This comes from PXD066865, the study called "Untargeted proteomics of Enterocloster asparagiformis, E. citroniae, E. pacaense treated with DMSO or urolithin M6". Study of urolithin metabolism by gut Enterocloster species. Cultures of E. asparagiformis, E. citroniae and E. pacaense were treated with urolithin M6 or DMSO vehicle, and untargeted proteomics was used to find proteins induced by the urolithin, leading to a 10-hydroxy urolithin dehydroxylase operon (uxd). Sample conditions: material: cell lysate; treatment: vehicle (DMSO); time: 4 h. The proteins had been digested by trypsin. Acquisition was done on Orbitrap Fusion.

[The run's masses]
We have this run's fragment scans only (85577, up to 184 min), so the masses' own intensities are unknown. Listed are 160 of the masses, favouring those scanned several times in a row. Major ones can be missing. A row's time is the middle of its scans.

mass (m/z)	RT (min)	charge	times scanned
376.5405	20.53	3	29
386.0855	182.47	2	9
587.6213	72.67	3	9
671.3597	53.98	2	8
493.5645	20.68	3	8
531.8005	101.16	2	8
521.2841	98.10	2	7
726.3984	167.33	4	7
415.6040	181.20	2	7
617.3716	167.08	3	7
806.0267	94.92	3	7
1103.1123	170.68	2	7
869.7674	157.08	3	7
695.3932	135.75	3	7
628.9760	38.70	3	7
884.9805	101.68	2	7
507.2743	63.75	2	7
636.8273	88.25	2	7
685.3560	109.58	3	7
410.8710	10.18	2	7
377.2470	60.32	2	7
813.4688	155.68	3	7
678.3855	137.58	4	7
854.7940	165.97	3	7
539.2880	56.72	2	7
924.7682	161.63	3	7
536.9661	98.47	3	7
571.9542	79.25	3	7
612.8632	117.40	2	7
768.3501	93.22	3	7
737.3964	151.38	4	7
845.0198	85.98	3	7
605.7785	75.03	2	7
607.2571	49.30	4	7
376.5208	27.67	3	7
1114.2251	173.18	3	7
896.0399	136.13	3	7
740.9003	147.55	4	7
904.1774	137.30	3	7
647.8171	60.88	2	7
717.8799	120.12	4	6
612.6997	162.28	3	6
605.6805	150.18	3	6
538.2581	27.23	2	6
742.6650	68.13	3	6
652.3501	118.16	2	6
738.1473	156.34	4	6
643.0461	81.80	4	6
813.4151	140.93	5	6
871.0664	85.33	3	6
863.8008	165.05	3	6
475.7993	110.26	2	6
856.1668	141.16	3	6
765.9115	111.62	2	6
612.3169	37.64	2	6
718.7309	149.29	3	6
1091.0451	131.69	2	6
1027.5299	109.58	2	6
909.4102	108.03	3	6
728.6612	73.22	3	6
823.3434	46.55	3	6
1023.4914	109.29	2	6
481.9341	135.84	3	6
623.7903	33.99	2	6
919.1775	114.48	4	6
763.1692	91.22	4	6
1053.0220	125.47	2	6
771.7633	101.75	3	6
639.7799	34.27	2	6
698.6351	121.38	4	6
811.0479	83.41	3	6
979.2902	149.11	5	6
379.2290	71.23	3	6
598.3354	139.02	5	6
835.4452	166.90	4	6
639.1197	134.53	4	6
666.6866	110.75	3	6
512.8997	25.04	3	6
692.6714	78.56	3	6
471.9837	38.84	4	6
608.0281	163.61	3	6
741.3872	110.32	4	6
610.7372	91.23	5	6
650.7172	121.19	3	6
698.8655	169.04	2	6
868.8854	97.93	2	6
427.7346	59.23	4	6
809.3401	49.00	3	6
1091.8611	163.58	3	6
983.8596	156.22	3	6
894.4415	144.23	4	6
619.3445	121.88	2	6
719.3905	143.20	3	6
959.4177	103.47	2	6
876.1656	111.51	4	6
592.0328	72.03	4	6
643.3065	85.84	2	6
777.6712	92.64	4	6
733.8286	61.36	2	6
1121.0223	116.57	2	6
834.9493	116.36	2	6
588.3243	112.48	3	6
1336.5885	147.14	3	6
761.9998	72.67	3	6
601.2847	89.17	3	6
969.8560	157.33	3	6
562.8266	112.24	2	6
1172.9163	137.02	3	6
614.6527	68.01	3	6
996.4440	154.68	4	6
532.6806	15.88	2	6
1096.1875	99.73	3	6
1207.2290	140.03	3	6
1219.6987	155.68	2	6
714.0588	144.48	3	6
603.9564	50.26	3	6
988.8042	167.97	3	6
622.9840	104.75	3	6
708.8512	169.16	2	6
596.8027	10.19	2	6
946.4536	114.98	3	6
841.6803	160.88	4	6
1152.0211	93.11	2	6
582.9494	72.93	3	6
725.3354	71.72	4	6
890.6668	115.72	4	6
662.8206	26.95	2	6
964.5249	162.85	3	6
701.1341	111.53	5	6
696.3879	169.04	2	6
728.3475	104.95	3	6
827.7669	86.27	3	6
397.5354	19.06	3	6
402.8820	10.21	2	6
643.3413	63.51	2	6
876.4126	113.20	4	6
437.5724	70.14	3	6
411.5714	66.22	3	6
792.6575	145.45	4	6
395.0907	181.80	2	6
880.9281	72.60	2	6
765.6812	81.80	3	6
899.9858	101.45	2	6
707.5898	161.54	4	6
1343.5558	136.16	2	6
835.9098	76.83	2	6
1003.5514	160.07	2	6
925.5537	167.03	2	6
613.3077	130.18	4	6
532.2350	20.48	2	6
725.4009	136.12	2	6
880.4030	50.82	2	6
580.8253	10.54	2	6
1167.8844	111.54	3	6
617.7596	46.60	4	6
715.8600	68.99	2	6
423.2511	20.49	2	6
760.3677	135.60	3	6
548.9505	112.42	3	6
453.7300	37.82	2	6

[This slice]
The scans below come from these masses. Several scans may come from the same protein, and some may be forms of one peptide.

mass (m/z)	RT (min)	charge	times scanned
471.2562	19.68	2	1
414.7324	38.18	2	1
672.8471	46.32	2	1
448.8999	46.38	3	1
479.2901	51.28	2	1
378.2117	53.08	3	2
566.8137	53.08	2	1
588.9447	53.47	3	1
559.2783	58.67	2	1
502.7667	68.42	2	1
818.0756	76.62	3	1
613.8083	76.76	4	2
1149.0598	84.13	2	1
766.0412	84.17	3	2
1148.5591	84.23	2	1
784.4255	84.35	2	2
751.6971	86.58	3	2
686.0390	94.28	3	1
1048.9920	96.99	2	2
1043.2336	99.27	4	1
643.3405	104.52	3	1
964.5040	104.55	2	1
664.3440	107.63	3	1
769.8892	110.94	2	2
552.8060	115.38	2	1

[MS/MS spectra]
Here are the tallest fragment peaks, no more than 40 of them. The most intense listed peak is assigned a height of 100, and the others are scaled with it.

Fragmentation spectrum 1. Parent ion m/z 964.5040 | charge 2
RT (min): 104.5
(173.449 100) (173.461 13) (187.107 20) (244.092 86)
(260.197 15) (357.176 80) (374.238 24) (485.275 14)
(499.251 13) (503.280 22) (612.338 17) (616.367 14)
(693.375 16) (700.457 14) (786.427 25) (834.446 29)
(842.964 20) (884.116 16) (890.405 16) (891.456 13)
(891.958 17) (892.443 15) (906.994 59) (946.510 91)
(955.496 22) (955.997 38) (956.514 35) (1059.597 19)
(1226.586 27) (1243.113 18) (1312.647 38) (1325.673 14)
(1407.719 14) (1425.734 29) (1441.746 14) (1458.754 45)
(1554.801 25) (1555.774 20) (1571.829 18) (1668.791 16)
Ion assignments: y2 +LK 260.197; y3 +N 374.238; y4 +E 503.280; y5 +L 616.367; y13 1458.754; y14 +I 1571.829; y14 2+ 786.427; y15 2+ +L 842.964; y16 2+ +Q 906.994; b2 +DQ 244.092; b3 +L 357.176; b12 1312.647; b13 +L 1425.734; b16 2+ +ENL 891.456; y4-H2O 485.275; y15-NH3 2+ 834.446; b13-H2O 1407.719; parent-H2O 2+ 955.496; parent-NH3 2+ 955.997; b16 2+ M+1 891.958
Interpretation: DQLIGSAEERNVLENLK, probability 0.99
Protein: Ferredoxin (ABID13_005700, A0A3E2VB68, Enterocloster citroniae)

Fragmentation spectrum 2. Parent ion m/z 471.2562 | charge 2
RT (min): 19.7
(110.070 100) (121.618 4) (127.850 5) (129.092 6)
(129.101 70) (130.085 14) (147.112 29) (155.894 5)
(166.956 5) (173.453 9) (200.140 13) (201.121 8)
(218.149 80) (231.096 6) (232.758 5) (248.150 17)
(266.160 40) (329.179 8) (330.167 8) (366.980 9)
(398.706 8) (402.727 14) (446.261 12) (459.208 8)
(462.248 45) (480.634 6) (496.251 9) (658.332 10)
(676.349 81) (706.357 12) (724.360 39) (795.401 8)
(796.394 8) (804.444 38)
Ion assignments: y1 +K 147.112; y2 +A 218.149; y4 +VE 446.261; y6 +TE 676.349; y7 +K 804.444; y7 2+ 402.727; b2 +HK 266.160; b4 +TE 496.251; b6 +VE 724.360; b7 +A 795.401; y1-H2O 129.101; y1-NH3 130.085; y2-H2O 200.140; y2-NH3 201.121; y3-H2O 329.179; y3-NH3 330.167; y6-H2O 658.332; b2-H2O 248.150; b6-H2O 706.357; parent-H2O 2+ 462.248; internal-TE 231.096; internal-TEVE 459.208; immonium H 110.070
Interpretation: HKTEVEAK, probability 0.99
Protein: Ferredoxin (ABID13_005700, A0A3E2VB68, Enterocloster citroniae)

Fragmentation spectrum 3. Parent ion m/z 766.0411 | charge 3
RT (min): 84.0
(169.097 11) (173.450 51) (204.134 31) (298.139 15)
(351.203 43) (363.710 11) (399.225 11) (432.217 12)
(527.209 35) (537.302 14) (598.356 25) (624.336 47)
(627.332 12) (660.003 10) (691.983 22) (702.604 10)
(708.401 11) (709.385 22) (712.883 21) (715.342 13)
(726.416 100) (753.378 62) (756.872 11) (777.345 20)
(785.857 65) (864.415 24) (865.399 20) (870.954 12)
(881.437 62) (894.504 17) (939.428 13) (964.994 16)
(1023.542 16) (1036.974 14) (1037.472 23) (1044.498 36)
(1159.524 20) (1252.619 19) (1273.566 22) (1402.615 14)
Ion assignments: y2 +GK 204.134; y3 +F 351.203; y5 +SV 537.302; y6 +S 624.336; y7 +E 753.378; y8 +Q 881.437; y9 +Y 1044.498; y10 +D 1159.524; y11 +N 1273.566; y12 +E 1402.615; y14 2+ +PA 785.857; b6 598.356; b7 +Q 726.416; b7 2+ 363.710; b9 +PA 894.504; b10 +E 1023.542; b12 +ND 1252.619; y8-NH3 864.415; y8-H2O 2+ 432.217; y14-NH3 2+ 777.345; b7-H2O 708.401; b7-NH3 709.385; internal-PA 169.097; internal-PAE 298.139; internal-GVEL 399.225; internal-PAEND 527.209
Interpretation: AKGVELQPAENDYQESSVFGK, probability 0.99
Protein: Ferredoxin (ABID13_005700, A0A3E2VB68, Enterocloster citroniae)

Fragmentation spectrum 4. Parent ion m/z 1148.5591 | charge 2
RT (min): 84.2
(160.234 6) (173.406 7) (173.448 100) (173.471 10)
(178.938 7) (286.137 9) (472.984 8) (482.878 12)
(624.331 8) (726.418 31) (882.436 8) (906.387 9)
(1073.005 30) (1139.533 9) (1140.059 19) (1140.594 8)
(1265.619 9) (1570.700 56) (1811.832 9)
Ion assignments: y6 624.331; y14 1570.700; y16 +LQ 1811.832; b7 726.418; parent-H2O 2+ 1139.533; parent-NH3 2+ 1140.059; internal-GVE 286.137
Interpretation: AKGVELQPAENDYQESSVFGK, probability 0.60; or anything else, probability 0.40
Protein: Ferredoxin (ABID13_005700, A0A3E2VB68, Enterocloster citroniae), if the peptide is right

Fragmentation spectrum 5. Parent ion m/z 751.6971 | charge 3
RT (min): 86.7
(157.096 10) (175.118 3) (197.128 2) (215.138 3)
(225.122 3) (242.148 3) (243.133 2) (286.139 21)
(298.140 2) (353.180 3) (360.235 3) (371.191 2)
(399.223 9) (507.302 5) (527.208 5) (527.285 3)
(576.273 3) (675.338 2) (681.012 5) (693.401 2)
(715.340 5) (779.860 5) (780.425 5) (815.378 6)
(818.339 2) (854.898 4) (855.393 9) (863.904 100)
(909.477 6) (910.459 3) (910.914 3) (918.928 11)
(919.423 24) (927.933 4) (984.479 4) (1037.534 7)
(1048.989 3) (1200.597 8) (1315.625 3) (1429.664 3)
Ion assignments: y1 +R 175.118; y3 +GK 360.235; y4 +F 507.302; y6 +SV 693.401; y8 +ES 909.477; y9 +Q 1037.534; y10 +Y 1200.597; y11 +D 1315.625; y12 +N 1429.664; y12 2+ 715.340; y13 2+ +E 779.860; y14 2+ +A 815.378; y15 2+ +P 863.904; y16 2+ +Q 927.933; y17 2+ +L 984.479; y18 2+ +E 1048.989; b2 +GV 157.096; b3 +E 286.139; b4 +L 399.223; b5 +Q 527.285; y15-H2O 2+ 854.898; y15-NH3 2+ 855.393; y16-H2O 2+ 918.928; y16-NH3 2+ 919.423; internal-EL-CO 215.138; internal-EL-H2O 225.122; internal-LQ 242.148; internal-EL 243.133; internal-PAE 298.140; internal-ELQ-H2O 353.180; internal-ELQ 371.191; internal-PAEND 527.208
Interpretation: GVELQPAENDYQESSVFGKR, probability 0.99
Protein: Ferredoxin (ABID13_005700, A0A3E2VB68, Enterocloster citroniae)

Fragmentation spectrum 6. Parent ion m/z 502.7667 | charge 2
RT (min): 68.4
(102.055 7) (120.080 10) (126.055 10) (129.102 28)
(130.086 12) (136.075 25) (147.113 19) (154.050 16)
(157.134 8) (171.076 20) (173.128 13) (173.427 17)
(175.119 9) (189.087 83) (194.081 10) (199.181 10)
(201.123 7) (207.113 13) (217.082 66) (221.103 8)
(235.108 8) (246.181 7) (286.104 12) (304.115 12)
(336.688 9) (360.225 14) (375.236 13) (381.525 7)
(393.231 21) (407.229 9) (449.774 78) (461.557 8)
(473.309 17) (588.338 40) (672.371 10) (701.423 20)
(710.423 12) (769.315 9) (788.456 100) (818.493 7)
Ion assignments: y1 +K 147.113; y2 +V 246.181; y3 +N 360.225; y4 +L 473.309; y5 +D 588.338; y6 +L 701.423; y7 +S 788.456; b2 +SE 217.082; b3 +S 304.115; y1-H2O 129.102; y1-NH3 130.086; b3-H2O 286.104; a2 189.087; internal-SL-CO 173.128; internal-SL 201.123; immonium E 102.055
Interpretation: SESLDLNVK, probability 0.99
Protein: Ferredoxin (ABID13_005700, A0A3E2VB68, Enterocloster citroniae)

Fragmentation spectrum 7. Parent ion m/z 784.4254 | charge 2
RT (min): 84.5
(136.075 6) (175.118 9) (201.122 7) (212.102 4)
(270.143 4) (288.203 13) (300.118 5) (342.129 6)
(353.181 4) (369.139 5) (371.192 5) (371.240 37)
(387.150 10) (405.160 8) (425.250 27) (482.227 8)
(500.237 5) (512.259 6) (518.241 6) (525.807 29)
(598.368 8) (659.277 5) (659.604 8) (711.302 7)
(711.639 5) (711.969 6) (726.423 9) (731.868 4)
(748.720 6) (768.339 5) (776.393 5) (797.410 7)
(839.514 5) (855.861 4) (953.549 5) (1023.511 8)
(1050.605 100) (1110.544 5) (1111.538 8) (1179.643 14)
Ion assignments: y1 +R 175.118; y3 +PV 371.240; y5 +NI 598.368; y6 +Q 726.423; y7 +L 839.514; y8 +N 953.549; y9 +P 1050.605; y9 2+ 525.807; y10 +E 1179.643; b2 +IS 201.122; b5 +STE 518.241; b3-H2O 270.143; b4-H2O 371.192; b5-H2O 500.237; internal-PN 212.102; internal-SSTE 405.160
Interpretation: ISSTEPNLQNIPVR, probability 0.99
Protein: DNA polymerase I (polA, C0D070, [Clostridium] asparagiforme)

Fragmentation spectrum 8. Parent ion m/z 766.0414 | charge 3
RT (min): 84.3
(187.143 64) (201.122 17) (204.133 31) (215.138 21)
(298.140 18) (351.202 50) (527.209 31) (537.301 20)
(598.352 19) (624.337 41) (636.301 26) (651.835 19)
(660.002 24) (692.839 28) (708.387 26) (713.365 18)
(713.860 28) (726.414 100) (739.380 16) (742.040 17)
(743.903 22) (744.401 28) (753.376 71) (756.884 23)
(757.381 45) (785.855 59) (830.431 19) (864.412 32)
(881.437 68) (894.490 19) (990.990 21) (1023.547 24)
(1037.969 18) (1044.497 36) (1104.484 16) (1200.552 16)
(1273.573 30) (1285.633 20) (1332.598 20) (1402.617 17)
Same precursor as scan 3 and at about the same time. Recurring here: scan 3's y5, y6, y7, y8, y9, y11, y12 and y14 2+.
Ion assignments: y2 +GK 204.133; y3 +F 351.202; y5 +SV 537.301; y6 +S 624.337; y7 +E 753.376; y8 +Q 881.437; y9 +Y 1044.497; y11 +ND 1273.573; y12 +E 1402.617; y14 2+ +PA 785.855; b6 598.352; b7 +Q 726.414; b10 +PAE 1023.547; y8-NH3 864.412; internal-PAE 298.140; internal-PAEND 527.209
Interpretation: AKGVELQPAENDYQESSVFGK, probability 0.99
Protein: Ferredoxin (ABID13_005700, A0A3E2VB68, Enterocloster citroniae)

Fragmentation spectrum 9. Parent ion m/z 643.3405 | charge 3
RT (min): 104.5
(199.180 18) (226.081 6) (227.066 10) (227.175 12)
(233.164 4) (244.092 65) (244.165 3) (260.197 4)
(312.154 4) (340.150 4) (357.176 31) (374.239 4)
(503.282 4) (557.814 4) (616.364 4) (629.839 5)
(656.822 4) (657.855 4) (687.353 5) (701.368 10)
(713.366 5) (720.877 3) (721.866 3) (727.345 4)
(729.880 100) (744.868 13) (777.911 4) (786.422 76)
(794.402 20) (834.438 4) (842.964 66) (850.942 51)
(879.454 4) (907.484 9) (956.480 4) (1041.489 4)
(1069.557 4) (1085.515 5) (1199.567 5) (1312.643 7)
The same neutral mass as scan 1, in a different charge state and at about the same time. Shared peaks include scan 1's b3, b12, y2, y3, y4, y5, y14 2+ and y15 2+.
Ion assignments: y2 +LK 260.197; y3 +N 374.239; y4 +E 503.282; y5 +L 616.364; y9 2+ 557.814; y11 2+ +AE 657.855; y12 2+ +S 701.368; y13 2+ +G 729.880; y14 2+ +I 786.422; y15 2+ +L 842.964; b2 +DQ 244.092; b3 +L 357.176; b12 1312.643; b12 2+ 656.822; b13 2+ +L 713.366; y13-H2O 2+ 720.877; y14-NH3 2+ 777.911; b2-H2O 226.081; b2-NH3 227.066; b3-NH3 340.150; internal-LI-CO 199.180; internal-LI 227.175
Interpretation: DQLIGSAEERNVLENLK, probability 0.99
Protein: Ferredoxin (ABID13_005700, A0A3E2VB68, Enterocloster citroniae)

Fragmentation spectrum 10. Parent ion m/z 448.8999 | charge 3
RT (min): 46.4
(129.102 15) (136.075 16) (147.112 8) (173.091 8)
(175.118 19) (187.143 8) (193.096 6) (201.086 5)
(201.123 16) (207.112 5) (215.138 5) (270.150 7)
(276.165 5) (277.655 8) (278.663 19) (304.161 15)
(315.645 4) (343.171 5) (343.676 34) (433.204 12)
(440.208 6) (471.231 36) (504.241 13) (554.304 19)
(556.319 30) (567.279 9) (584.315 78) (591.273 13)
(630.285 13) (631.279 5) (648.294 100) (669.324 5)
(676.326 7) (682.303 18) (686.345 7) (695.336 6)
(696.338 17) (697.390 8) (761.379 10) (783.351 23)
Ion assignments: y1 +R 175.118; y2 +E 304.161; y3 +E 433.204; y4 +A 504.241; y5 +S 591.273; y6 +G 648.294; y7 +I 761.379; b3 +ARD 343.171; b4 +Q 471.231; b5 +L 584.315; y6-H2O 630.285; y6-H2O 2+ 315.645; a5 556.319; internal-AE-CO 173.091; internal-AE 201.086
Interpretation: ARDQLIGSAEER, probability 0.99
Protein: Ferredoxin (ABID13_005700, A0A3E2VB68, Enterocloster citroniae)

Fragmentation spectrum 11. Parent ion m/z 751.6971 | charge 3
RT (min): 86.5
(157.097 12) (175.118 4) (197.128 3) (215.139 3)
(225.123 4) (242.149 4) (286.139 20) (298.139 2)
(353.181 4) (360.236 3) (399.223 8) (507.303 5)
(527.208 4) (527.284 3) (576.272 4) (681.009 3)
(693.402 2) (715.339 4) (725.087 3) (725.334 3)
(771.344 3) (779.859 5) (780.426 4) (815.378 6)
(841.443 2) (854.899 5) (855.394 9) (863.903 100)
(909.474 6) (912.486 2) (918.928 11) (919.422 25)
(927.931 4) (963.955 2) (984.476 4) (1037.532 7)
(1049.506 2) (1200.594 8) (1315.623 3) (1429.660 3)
Same precursor as scan 5 and at about the same time. Shared peaks include scan 5's y11, y12, y12 2+, y13 2+, y14 2+, y15 2+, y16 2+ and y17 2+.
Ion assignments: y1 +R 175.118; y3 +GK 360.236; y4 +F 507.303; y6 +SV 693.402; y7 +S 780.426; y8 +E 909.474; y9 +Q 1037.532; y10 +Y 1200.594; y11 +D 1315.623; y12 +N 1429.660; y12 2+ 715.339; y13 2+ +E 779.859; y14 2+ +A 815.378; y15 2+ +P 863.903; y16 2+ +Q 927.931; y17 2+ +L 984.476; b2 +GV 157.097; b3 +E 286.139; b4 +L 399.223; b5 +Q 527.284; y13-NH3 2+ 771.344; y15-H2O 2+ 854.899; y15-NH3 2+ 855.394; y16-H2O 2+ 918.928; y16-NH3 2+ 919.422; internal-LQ 242.149; internal-PAE 298.139; internal-PAEND 527.208
Interpretation: GVELQPAENDYQESSVFGKR, probability 0.99
Protein: Ferredoxin (ABID13_005700, A0A3E2VB68, Enterocloster citroniae)

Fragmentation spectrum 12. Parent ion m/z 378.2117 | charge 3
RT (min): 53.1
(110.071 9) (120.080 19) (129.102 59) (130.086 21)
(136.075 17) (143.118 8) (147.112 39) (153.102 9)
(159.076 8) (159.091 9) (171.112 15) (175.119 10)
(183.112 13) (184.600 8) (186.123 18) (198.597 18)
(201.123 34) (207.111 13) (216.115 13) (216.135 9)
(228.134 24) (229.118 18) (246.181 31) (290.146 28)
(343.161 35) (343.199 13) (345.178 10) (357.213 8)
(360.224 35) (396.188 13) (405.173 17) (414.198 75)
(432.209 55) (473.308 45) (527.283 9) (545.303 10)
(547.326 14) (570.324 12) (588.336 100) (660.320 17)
Compared with scan 6, this peptide measures about 128.09 Da heavier. Recurring here: scan 6's y1, y2, y3, y4 and y5. Moved by the same mass: scan 6's b2 to 345.178 (b3 here), b3 to 432.209 (b4 here).
Ion assignments: y1 +K 147.112; y2 +V 246.181; y3 +N 360.224; y4 +L 473.308; y5 +D 588.336; b2 +KS 216.135; b3 +E 345.178; b4 +S 432.209; b6 +LD 660.320; y1-H2O 129.102; y1-NH3 130.086; y3-NH3 343.199; y5-H2O 570.324; b4-H2O 414.198; b5-H2O 527.283; internal-SL-H2O 183.112; internal-SL 201.123; internal-LN 228.134; internal-LD 229.118; internal-DLN 343.161
Interpretation: KSESLDLNVK, probability 0.99
Protein: Ferredoxin (ABID13_005700, A0A3E2VB68, Enterocloster citroniae)

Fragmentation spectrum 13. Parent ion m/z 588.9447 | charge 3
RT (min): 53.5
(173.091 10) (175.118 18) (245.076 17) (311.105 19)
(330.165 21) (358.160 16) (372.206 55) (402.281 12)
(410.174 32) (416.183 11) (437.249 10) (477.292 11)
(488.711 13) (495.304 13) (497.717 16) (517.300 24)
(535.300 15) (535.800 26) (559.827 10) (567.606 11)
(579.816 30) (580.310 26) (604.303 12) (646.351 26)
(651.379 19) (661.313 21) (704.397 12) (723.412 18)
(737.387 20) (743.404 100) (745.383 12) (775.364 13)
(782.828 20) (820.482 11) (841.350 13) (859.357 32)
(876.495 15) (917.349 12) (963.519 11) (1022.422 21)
Ion assignments: y1 +R 175.118; y3 +VK 402.281; y5 +ED 646.351; y6 +P 743.404; y6 2+ 372.206; y10 2+ 661.313; y12 2+ +EV 775.364; b8 859.357; b9 +Y 1022.422; b8-H2O 841.350; internal-ED 245.076; internal-TEV 330.165
Interpretation: GGTEVHDYYPEDVKR, probability 0.99
Protein: DNA polymerase I (polA, C0D070, [Clostridium] asparagiforme)

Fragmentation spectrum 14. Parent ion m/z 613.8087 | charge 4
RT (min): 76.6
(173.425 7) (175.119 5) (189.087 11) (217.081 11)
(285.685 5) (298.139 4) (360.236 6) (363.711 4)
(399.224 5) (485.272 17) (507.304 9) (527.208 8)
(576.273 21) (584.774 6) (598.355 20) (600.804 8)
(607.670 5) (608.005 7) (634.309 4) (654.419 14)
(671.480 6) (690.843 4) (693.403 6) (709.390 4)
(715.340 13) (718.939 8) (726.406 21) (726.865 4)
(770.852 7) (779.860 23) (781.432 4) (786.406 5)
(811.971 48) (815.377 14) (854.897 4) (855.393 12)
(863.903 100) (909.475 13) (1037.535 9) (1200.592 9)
Against scan 8, the neutral mass is about 156.10 Da heavier. The peaks in common include scan 8's b6. Shifted by that mass: scan 8's y2 to 360.236 (y3 here), y3 to 507.304 (y4 here), y5 to 693.403 (y6 here), y7 to 909.475 (y8 here), y8 to 1037.535 (y9 here).
Ion assignments: y1 +R 175.119; y3 +GK 360.236; y4 +F 507.304; y6 +SV 693.403; y8 +ES 909.475; y9 +Q 1037.535; y10 +Y 1200.592; y10 2+ 600.804; y12 2+ +ND 715.340; y13 2+ +E 779.860; y14 2+ +A 815.377; y15 2+ +P 863.903; y15 3+ 576.273; b5 485.272; b6 +L 598.355; b7 2+ +Q 363.711; y13-H2O 2+ 770.852; y15-H2O 2+ 854.897; y15-NH3 2+ 855.393; b7-NH3 709.390; internal-ES-CO 189.087; internal-ES 217.081; internal-PAE 298.139; internal-GVEL 399.224; internal-PAEND 527.208
Interpretation: AKGVELQPAENDYQESSVFGKR, probability 0.99
Protein: Ferredoxin (ABID13_005700, A0A3E2VB68, Enterocloster citroniae)

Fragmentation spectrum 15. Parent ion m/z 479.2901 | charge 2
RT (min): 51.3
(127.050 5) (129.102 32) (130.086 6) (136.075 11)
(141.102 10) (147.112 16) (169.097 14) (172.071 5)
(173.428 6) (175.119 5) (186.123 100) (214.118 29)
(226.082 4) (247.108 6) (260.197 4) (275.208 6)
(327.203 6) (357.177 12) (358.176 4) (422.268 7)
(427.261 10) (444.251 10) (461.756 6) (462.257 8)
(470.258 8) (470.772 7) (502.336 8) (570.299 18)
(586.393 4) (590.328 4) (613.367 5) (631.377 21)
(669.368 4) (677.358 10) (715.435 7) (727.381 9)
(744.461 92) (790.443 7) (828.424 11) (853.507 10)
Ion assignments: y1 +K 147.112; y2 +K 275.208; y4 +NL 502.336; y5 +E 631.377; y6 +L 744.461; y7 2+ +V 422.268; b2 +NV 214.118; b3 +L 327.203; y1-H2O 129.102; y1-NH3 130.086; y5-H2O 613.367; a2 186.123; parent-NH3 2+ 470.772; internal-LEN 357.177; internal-LENL 470.258
Interpretation: NVLENLKK, probability 0.99
Protein: Ferredoxin (ABID13_005700, A0A3E2VB68, Enterocloster citroniae)

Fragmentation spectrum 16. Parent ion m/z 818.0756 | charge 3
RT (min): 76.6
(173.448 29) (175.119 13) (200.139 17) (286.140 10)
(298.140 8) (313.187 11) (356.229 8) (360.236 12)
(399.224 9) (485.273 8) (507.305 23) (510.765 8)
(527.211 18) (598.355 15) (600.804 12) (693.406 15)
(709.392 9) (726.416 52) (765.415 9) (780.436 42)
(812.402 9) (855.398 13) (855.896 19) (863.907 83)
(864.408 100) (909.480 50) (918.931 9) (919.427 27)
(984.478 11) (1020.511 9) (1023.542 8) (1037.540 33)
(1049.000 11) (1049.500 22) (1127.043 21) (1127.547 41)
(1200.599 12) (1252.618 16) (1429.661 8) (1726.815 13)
Same neutral mass as scan 14, in a different charge state and at about the same time. Recurring here: that scan's y3, y4, y6, y8, y9, y10, y10 2+ and y15 2+.
Ion assignments: y1 +R 175.119; y3 +GK 360.236; y4 +F 507.305; y6 +SV 693.406; y7 +S 780.436; y8 +E 909.480; y9 +Q 1037.540; y10 +Y 1200.599; y10 2+ 600.804; y12 +ND 1429.661; y15 +PAE 1726.815; y15 2+ 863.907; y17 2+ +LQ 984.478; y18 2+ +E 1049.000; y20 2+ +GV 1127.043; b2 +AK 200.139; b4 +GV 356.229; b5 +E 485.273; b6 +L 598.355; b7 +Q 726.416; b10 +PAE 1023.542; b12 +ND 1252.618; y9-NH3 1020.511; y9-NH3 2+ 510.765; y15-NH3 2+ 855.398; y16-H2O 2+ 918.931; y16-NH3 2+ 919.427; b7-NH3 709.392; parent-NH3 3+ 812.402; internal-GVE 286.140; internal-PAE 298.140; internal-GVEL 399.224; internal-PAEND 527.211; y15-NH3 2+ M+1 855.896; y15 2+ M+1 864.408; y18 2+ M+1 1049.500; y20 2+ M+1 1127.547
Interpretation: AKGVELQPAENDYQESSVFGKR, probability 0.99
Protein: Ferredoxin (ABID13_005700, A0A3E2VB68, Enterocloster citroniae)

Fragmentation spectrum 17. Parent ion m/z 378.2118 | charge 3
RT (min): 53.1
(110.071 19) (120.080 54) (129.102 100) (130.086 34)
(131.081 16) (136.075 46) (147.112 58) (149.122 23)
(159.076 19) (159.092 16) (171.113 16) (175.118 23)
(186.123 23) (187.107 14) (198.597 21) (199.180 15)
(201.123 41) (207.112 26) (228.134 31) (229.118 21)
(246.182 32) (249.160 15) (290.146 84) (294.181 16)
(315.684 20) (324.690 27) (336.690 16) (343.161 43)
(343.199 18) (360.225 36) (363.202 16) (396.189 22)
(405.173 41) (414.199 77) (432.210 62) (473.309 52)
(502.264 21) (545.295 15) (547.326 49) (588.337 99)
Same precursor as scan 12 and at about the same time. The peaks in common include scan 12's b4, y1, y2, y3, y4 and y5.
Ion assignments: y1 +K 147.112; y2 +V 246.182; y3 +N 360.225; y4 +L 473.309; y5 +D 588.337; b4 432.210; b5 +L 545.295; y1-H2O 129.102; y1-NH3 130.086; y3-NH3 343.199; b4-H2O 414.199; internal-DLN 343.161
Interpretation: KSESLDLNVK, probability 0.99
Protein: Ferredoxin (ABID13_005700, A0A3E2VB68, Enterocloster citroniae)

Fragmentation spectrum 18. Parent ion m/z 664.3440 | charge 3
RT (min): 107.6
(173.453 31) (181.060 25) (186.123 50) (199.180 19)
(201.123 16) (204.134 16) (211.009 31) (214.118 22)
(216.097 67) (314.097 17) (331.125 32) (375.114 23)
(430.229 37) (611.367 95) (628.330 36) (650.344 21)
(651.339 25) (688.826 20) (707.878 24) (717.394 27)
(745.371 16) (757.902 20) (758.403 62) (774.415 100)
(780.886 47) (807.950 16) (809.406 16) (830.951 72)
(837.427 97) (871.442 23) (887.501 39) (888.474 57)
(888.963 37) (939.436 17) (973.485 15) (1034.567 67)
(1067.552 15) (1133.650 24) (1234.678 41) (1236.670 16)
Ion assignments: y6 717.394; y7 +G 774.415; y8 +I 887.501; y9 +F 1034.567; y10 +V 1133.650; y11 +T 1234.678; y15 2+ 830.951; y16 2+ +D 888.474; b2 +SQ 216.097; b3 +D 331.125; b3-NH3 314.097; b9-H2O 939.436
Interpretation: SQDPESITVFIGPC[+58.0055]IAKK, probability 0.90
Protein: Ferredoxin (ABID13_005700, A0A3E2VB68, Enterocloster citroniae)

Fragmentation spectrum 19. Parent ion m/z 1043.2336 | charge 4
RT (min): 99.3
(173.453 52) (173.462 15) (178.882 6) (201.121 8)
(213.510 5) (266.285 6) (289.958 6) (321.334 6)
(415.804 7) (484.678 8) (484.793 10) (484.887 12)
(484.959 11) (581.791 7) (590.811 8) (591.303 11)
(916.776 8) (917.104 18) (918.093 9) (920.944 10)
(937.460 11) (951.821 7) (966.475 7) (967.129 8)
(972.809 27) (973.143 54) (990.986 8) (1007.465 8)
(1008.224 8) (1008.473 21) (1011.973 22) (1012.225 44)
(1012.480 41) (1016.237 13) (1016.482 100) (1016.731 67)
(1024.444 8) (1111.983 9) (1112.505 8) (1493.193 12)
Ion assignments: none made
Interpretation: no reliable match

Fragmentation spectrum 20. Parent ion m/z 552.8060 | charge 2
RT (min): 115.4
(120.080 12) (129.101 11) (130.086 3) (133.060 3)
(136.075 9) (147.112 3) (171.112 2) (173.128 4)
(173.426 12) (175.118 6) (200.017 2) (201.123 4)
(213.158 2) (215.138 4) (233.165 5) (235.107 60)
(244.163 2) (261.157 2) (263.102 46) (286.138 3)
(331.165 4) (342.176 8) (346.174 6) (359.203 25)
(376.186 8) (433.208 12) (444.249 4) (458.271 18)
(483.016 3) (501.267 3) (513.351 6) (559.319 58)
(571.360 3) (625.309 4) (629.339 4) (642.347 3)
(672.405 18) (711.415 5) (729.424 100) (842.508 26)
Ion assignments: y1 +R 175.118; y3 +PS 359.203; y4 +V 458.271; y5 +T 559.319; y6 +L 672.405; y7 +G 729.424; y8 +L 842.508; b2 +DF 263.102; b3 +L 376.186; b4 +G 433.208; y3-NH3 342.176; y7-H2O 711.415; a2 235.107; internal-LG 171.112; internal-TV-CO 173.128; internal-TV 201.123; internal-LT 215.138; internal-FL-CO 233.165; internal-FL 261.157; immonium F 120.080
Interpretation: DFLGLTVPSR, probability 0.99
Protein: DNA polymerase I (polA, C0D070, [Clostridium] asparagiforme)

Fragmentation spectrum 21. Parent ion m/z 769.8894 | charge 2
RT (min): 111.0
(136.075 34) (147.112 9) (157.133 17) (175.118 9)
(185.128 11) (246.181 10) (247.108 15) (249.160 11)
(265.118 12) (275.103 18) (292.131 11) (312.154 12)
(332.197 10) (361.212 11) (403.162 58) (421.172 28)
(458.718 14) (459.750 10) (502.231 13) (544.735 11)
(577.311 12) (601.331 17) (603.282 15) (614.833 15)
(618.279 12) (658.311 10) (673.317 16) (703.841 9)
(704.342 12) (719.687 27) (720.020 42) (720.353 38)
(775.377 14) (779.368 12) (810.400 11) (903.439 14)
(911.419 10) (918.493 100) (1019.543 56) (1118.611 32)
Ion assignments: y1 +K 147.112; y2 +V 246.181; y3 +D 361.212; y8 918.493; y8 2+ 459.750; y9 +T 1019.543; y10 +V 1118.611; b3 +EYQ 421.172; y11-H2O 2+ 614.833; b2-H2O 275.103; b3-H2O 403.162; b4-H2O 502.231; b5-H2O 603.282; a2 265.118; internal-YQ 292.131; internal-PAEFID 673.317; immonium Y 136.075
Interpretation: EYQVTPAEFIDVK, probability 0.99
Protein: DNA polymerase I (polA, C0D070, [Clostridium] asparagiforme)

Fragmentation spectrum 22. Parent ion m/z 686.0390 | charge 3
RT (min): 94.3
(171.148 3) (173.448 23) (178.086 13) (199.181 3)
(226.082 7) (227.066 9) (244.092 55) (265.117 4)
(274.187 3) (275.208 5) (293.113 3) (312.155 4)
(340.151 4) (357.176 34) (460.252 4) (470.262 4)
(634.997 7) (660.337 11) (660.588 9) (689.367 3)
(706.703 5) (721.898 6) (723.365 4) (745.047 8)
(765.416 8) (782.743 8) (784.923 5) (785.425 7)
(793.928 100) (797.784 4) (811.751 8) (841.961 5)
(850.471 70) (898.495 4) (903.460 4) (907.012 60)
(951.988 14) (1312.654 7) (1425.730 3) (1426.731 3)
Relative to scan 9, this peptide measures about 128.10 Da heavier. Shared peaks include that scan's b2, b3 and b12. Moved by the same mass, divided by the ion's charge: that scan's y11 2+ to 721.898 (y12 2+ here), y12 2+ to 765.416 (y13 2+ here), y13 2+ to 793.928 (y14 2+ here), y14 2+ to 850.471 (y15 2+ here), y15 2+ to 907.012 (y16 2+ here).
Ion assignments: y2 +KK 275.208; y12 2+ 721.898; y13 2+ +S 765.416; y14 2+ +G 793.928; y15 2+ +I 850.471; y16 2+ +L 907.012; b2 +DQ 244.092; b3 +L 357.176; b4 +I 470.262; b12 1312.654; b13 +L 1425.730; y14-H2O 2+ 784.923; y15-NH3 2+ 841.961; y16-NH3 2+ 898.495; b2-H2O 226.082; b2-NH3 227.066; b3-NH3 340.151; y14-H2O 2+ M+1 785.425; b13 M+1 1426.731
Interpretation: DQLIGSAEERNVLENLKK, probability 0.90
Protein: Ferredoxin (ABID13_005700, A0A3E2VB68, Enterocloster citroniae)

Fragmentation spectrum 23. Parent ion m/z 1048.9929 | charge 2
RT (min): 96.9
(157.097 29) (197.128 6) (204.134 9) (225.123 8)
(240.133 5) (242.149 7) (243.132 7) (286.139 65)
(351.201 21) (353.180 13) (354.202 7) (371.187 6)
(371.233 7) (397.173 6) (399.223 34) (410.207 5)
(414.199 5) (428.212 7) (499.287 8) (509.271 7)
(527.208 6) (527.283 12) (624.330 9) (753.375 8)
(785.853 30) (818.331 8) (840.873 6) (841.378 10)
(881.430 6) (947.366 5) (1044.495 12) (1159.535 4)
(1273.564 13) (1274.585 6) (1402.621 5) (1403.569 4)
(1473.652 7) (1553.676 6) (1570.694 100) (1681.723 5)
Relative to scan 5, the neutral mass is about 156.10 Da lighter. Recurring here: scan 5's b2, b3, b4 and b5. Moved by the same mass: scan 5's y3 to 204.134 (y2 here), y4 to 351.201 (y3 here), y8 to 753.375 (y7 here), y9 to 881.430 (y8 here), y10 to 1044.495 (y9 here).
Ion assignments: y2 +GK 204.134; y3 +F 351.201; y7 753.375; y8 +Q 881.430; y9 +Y 1044.495; y11 +ND 1273.564; y12 +E 1402.621; y14 +PA 1570.694; y14 2+ 785.853; b2 +GV 157.097; b3 +E 286.139; b4 +L 399.223; b5 +Q 527.283; b6 +P 624.330; b13 1473.652; y14-NH3 1553.676; y15-NH3 1681.723; y15-H2O 2+ 840.873; b5-H2O 509.271; a5 499.287; internal-EL-H2O 225.123; internal-LQ 242.149; internal-EL 243.132; internal-PAEND 527.208; y15-H2O 2+ M+1 841.378
Interpretation: GVELQPAENDYQESSVFGK, probability 0.99
Protein: Ferredoxin (ABID13_005700, A0A3E2VB68, Enterocloster citroniae)

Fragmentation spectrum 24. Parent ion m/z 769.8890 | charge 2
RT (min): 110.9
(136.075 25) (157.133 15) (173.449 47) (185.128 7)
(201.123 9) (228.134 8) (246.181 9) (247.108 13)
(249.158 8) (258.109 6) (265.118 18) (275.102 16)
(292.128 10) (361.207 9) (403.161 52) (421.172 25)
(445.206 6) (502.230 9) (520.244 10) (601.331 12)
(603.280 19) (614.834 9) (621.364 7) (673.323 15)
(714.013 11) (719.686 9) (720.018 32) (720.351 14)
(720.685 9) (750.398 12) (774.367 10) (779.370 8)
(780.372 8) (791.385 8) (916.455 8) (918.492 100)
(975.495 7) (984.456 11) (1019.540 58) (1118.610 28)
Same precursor as scan 21 and at about the same time. Recurring here: scan 21's b3, y2, y3, y8, y9 and y10.
Ion assignments: y2 +VK 246.181; y3 +D 361.207; y5 +FI 621.364; y6 +E 750.398; y8 +PA 918.492; y9 +T 1019.540; y10 +V 1118.610; b3 +EYQ 421.172; b4 +V 520.244; y11-H2O 2+ 614.834; b2-H2O 275.102; b3-H2O 403.161; b4-H2O 502.230; b5-H2O 603.280; a2 265.118; internal-VT 201.123; internal-QV 228.134; internal-YQ 292.128; internal-PAEF 445.206; internal-PAEFID 673.323; immonium Y 136.075
Interpretation: EYQVTPAEFIDVK, probability 0.99
Protein: DNA polymerase I (polA, C0D070, [Clostridium] asparagiforme)

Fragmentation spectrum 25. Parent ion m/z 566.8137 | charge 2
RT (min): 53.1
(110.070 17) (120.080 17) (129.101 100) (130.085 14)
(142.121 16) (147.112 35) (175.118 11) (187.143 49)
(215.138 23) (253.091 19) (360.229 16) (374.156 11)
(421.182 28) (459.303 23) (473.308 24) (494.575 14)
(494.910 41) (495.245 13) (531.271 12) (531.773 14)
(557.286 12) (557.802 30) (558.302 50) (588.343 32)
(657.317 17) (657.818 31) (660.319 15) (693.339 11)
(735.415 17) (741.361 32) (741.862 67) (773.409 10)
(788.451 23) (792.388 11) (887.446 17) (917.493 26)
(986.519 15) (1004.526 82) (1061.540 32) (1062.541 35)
The same neutral mass as scan 12, in a different charge state and at about the same time. Recurring here: that scan's b6, y1 and y4.
Ion assignments: y1 +K 147.112; y4 +LNV 473.308; y7 +SLD 788.451; y8 +E 917.493; y9 +S 1004.526; b6 660.319; b7 +L 773.409; b8 +N 887.446; b9 +V 986.519; y1-H2O 129.101; y1-NH3 130.085; parent-NH3 2+ 558.302
Interpretation: KSESLDLNVK, probability 0.99
Protein: Ferredoxin (ABID13_005700, A0A3E2VB68, Enterocloster citroniae)

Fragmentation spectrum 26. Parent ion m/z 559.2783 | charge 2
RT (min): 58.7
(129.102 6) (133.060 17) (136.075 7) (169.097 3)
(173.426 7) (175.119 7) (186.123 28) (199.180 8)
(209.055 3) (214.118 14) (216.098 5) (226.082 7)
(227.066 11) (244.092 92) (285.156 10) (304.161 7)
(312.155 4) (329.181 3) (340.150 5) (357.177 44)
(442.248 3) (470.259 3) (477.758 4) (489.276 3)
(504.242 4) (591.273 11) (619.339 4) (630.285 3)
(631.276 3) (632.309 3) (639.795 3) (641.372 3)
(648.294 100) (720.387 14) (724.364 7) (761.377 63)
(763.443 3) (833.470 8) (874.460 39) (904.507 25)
Compared with scan 10, the neutral mass is about 227.14 Da lighter. The peaks in common include that scan's y1, y2, y4, y5, y6 and y7. Shifted by that mass: that scan's b4 to 244.092 (b2 here), b5 to 357.177 (b3 here).
Ion assignments: y1 +R 175.119; y2 +E 304.161; y4 +AE 504.242; y5 +S 591.273; y6 +G 648.294; y7 +I 761.377; y8 +L 874.460; b2 +DQ 244.092; b3 +L 357.177; b4 +I 470.259; y6-H2O 630.285; b2-H2O 226.082; b2-NH3 227.066; b3-NH3 340.150; a2 216.098; a3 329.181
Interpretation: DQLIGSAEER, probability 0.99
Protein: Ferredoxin (ABID13_005700, A0A3E2VB68, Enterocloster citroniae)

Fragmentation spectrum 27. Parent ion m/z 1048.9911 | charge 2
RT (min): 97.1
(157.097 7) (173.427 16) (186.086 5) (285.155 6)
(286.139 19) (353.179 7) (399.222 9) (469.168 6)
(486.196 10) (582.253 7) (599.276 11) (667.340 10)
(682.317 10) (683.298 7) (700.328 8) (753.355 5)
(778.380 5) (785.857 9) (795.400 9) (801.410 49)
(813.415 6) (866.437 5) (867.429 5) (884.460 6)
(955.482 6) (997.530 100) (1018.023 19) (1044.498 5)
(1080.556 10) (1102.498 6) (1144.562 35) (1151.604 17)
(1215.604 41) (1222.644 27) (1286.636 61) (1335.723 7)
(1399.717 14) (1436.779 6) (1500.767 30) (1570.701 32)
Same precursor as scan 23 and at about the same time. The peaks in common include that scan's b2, b3, b4, y9, y14 and y14 2+.
Ion assignments: y9 1044.498; y14 1570.701; y14 2+ 785.857; b2 +GV 157.097; b3 +E 286.139; b4 +L 399.222
Interpretation: GVELQPAENDYQESSVFGK, probability 0.90
Protein: Ferredoxin (ABID13_005700, A0A3E2VB68, Enterocloster citroniae)

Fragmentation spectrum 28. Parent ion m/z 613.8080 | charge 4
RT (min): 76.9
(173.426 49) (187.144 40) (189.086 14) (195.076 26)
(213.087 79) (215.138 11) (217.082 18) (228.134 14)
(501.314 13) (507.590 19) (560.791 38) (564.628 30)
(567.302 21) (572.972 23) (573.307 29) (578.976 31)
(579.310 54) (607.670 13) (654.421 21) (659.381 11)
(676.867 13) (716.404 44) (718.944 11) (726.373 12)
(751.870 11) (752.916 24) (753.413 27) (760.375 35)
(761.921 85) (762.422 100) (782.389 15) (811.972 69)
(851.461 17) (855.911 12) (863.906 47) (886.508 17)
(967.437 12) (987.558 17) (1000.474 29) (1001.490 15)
Ion assignments: y15 2+ 863.906; y7-H2O 762.422; b11-NH3 2+ 560.791
Interpretation: AKGVELQPAENDYQESSVFGKR, probability 0.60; or anything else, probability 0.40
Protein: Ferredoxin (ABID13_005700, A0A3E2VB68, Enterocloster citroniae), if the peptide is right

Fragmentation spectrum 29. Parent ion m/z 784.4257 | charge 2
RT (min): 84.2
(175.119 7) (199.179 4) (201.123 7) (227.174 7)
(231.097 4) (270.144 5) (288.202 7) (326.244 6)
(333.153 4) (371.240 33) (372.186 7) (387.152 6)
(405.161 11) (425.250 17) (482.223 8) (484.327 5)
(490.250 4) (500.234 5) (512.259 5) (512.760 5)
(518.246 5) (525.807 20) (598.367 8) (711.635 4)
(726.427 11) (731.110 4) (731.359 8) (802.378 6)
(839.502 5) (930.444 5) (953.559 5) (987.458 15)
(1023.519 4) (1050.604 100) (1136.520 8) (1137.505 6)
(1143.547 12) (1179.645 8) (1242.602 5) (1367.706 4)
Same precursor as scan 7 and at about the same time. The peaks in common include that scan's y3, y5, y6, y7, y8, y9, y9 2+ and y10.
Ion assignments: y1 +R 175.119; y3 +PV 371.240; y4 +I 484.327; y5 +N 598.367; y6 +Q 726.427; y7 +L 839.502; y8 +N 953.559; y9 +P 1050.604; y9 2+ 525.807; y10 +E 1179.645; b2 +IS 201.123; b5 +STE 518.246; b3-H2O 270.144; b5-H2O 500.234; a5 490.250; internal-TE 231.097; internal-SSTE 405.161
Interpretation: ISSTEPNLQNIPVR, probability 0.99
Protein: DNA polymerase I (polA, C0D070, [Clostridium] asparagiforme)

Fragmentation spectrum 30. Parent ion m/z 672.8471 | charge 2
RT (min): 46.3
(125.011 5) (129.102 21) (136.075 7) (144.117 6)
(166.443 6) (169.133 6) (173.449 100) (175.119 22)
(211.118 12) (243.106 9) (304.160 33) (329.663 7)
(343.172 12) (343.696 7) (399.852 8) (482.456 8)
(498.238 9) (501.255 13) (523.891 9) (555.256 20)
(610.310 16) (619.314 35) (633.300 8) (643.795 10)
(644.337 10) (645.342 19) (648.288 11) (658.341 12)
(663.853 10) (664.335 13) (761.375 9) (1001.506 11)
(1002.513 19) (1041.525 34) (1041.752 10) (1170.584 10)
The same neutral mass as scan 10, at another charge and at about the same time. The peaks in common include scan 10's b3, y1, y2, y6 and y7.
Ion assignments: y1 +R 175.119; y2 +E 304.160; y6 648.288; y7 +I 761.375; y9 +QL 1002.513; b3 +ARD 343.172; b10 1041.525; b11 +E 1170.584; b2-NH3 211.118; parent-NH3 2+ 664.335
Interpretation: ARDQLIGSAEER, probability 0.90
Protein: Ferredoxin (ABID13_005700, A0A3E2VB68, Enterocloster citroniae)

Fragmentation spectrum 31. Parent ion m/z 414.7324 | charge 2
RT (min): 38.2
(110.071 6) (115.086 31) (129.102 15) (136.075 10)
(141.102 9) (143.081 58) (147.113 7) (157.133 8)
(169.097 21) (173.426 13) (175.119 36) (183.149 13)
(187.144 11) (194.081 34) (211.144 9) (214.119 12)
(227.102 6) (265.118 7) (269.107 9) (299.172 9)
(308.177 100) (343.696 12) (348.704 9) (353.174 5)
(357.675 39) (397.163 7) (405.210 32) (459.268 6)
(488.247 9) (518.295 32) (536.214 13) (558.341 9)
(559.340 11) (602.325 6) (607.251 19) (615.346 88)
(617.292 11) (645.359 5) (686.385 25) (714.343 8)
Ion assignments: y1 +R 175.119; y3 +TE 405.210; y4 +L 518.295; y5 +P 615.346; y5 2+ 308.177; y6 +A 686.385; y6 2+ 343.696; b2 +AA 143.081; b3 +A 214.119; y5-H2O 2+ 299.172; a2 115.086; internal-AP-CO 141.102; internal-AP 169.097; internal-PL-CO 183.149; internal-PL 211.144
Interpretation: AAAPLTER, probability 0.99
Protein: DNA polymerase I (polA, C0D070, [Clostridium] asparagiforme)

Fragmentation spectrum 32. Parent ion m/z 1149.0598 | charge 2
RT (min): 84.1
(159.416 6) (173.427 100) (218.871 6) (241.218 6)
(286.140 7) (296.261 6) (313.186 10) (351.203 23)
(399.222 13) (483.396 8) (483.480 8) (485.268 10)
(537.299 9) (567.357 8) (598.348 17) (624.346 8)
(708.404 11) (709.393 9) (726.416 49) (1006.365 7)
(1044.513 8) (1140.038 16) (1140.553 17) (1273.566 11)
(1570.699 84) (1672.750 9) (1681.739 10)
Ion assignments: y3 +FGK 351.203; y5 +SV 537.299; y6 +S 624.346; y9 +YQE 1044.513; y11 +ND 1273.566; y14 +PAE 1570.699; b5 485.268; b6 +L 598.348; b7 +Q 726.416; b15 1672.750; y15-NH3 1681.739; b7-H2O 708.404; b7-NH3 709.393; parent-NH3 2+ 1140.038; internal-GVE 286.140; internal-GVEL 399.222
Interpretation: AKGVELQPAENDYQESSVFGK with an M+1 precursor, probability 0.90
Protein: Ferredoxin (ABID13_005700, A0A3E2VB68, Enterocloster citroniae)

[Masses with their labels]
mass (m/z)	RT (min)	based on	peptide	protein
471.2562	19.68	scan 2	HKTEVEAK	Ferredoxin (A0A3E2VB68)
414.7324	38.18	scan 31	AAAPLTER	polA
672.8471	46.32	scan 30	ARDQLIGSAEER	Ferredoxin (A0A3E2VB68)
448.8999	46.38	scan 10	ARDQLIGSAEER	Ferredoxin (A0A3E2VB68)
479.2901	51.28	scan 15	NVLENLKK	Ferredoxin (A0A3E2VB68)
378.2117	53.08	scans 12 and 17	KSESLDLNVK	Ferredoxin (A0A3E2VB68)
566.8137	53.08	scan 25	KSESLDLNVK	Ferredoxin (A0A3E2VB68)
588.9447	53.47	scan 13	GGTEVHDYYPEDVKR	polA
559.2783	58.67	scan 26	DQLIGSAEER	Ferredoxin (A0A3E2VB68)
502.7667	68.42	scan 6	SESLDLNVK	Ferredoxin (A0A3E2VB68)
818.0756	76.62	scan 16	AKGVELQPAENDYQESSVFGKR	Ferredoxin (A0A3E2VB68)
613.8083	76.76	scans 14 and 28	AKGVELQPAENDYQESSVFGKR	Ferredoxin (A0A3E2VB68)
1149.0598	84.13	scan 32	AKGVELQPAENDYQESSVFGK with an M+1 precursor	Ferredoxin (A0A3E2VB68)
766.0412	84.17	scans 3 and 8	AKGVELQPAENDYQESSVFGK	Ferredoxin (A0A3E2VB68)
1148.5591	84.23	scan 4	AKGVELQPAENDYQESSVFGK (uncertain)	Ferredoxin (A0A3E2VB68), if the peptide is right
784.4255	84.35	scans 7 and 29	ISSTEPNLQNIPVR	polA
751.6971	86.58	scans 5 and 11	GVELQPAENDYQESSVFGKR	Ferredoxin (A0A3E2VB68)
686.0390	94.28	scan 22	DQLIGSAEERNVLENLKK	Ferredoxin (A0A3E2VB68)
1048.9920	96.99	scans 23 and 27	GVELQPAENDYQESSVFGK	Ferredoxin (A0A3E2VB68)
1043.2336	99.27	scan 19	no label	-
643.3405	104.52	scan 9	DQLIGSAEERNVLENLK	Ferredoxin (A0A3E2VB68)
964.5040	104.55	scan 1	DQLIGSAEERNVLENLK	Ferredoxin (A0A3E2VB68)
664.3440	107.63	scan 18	SQDPESITVFIGPC[+58.0055]IAKK	Ferredoxin (A0A3E2VB68)
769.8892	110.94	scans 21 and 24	EYQVTPAEFIDVK	polA
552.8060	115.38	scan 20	DFLGLTVPSR	polA

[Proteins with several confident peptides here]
- Scans 1, 2, 3, 5, 6, 8, 9, 10, 11, 12, 14, 15, 16, 17, 18, 22, 23, 25, 26, 27, 30 and 32: 13 peptides of Ferredoxin (ABID13_005700, A0A3E2VB68, Enterocloster citroniae). These scans cover residues 311-337, 355-376, 444-451 and 453-472 of its 483 residues. Scans 4 and 28 may belong here too.
- Scans 7, 13, 20, 21, 24, 29 and 31: 5 peptides of DNA polymerase I (polA, C0D070, [Clostridium] asparagiforme). These scans cover residues 154-181, 457-466, 500-507 and 658-671 of its 711 residues.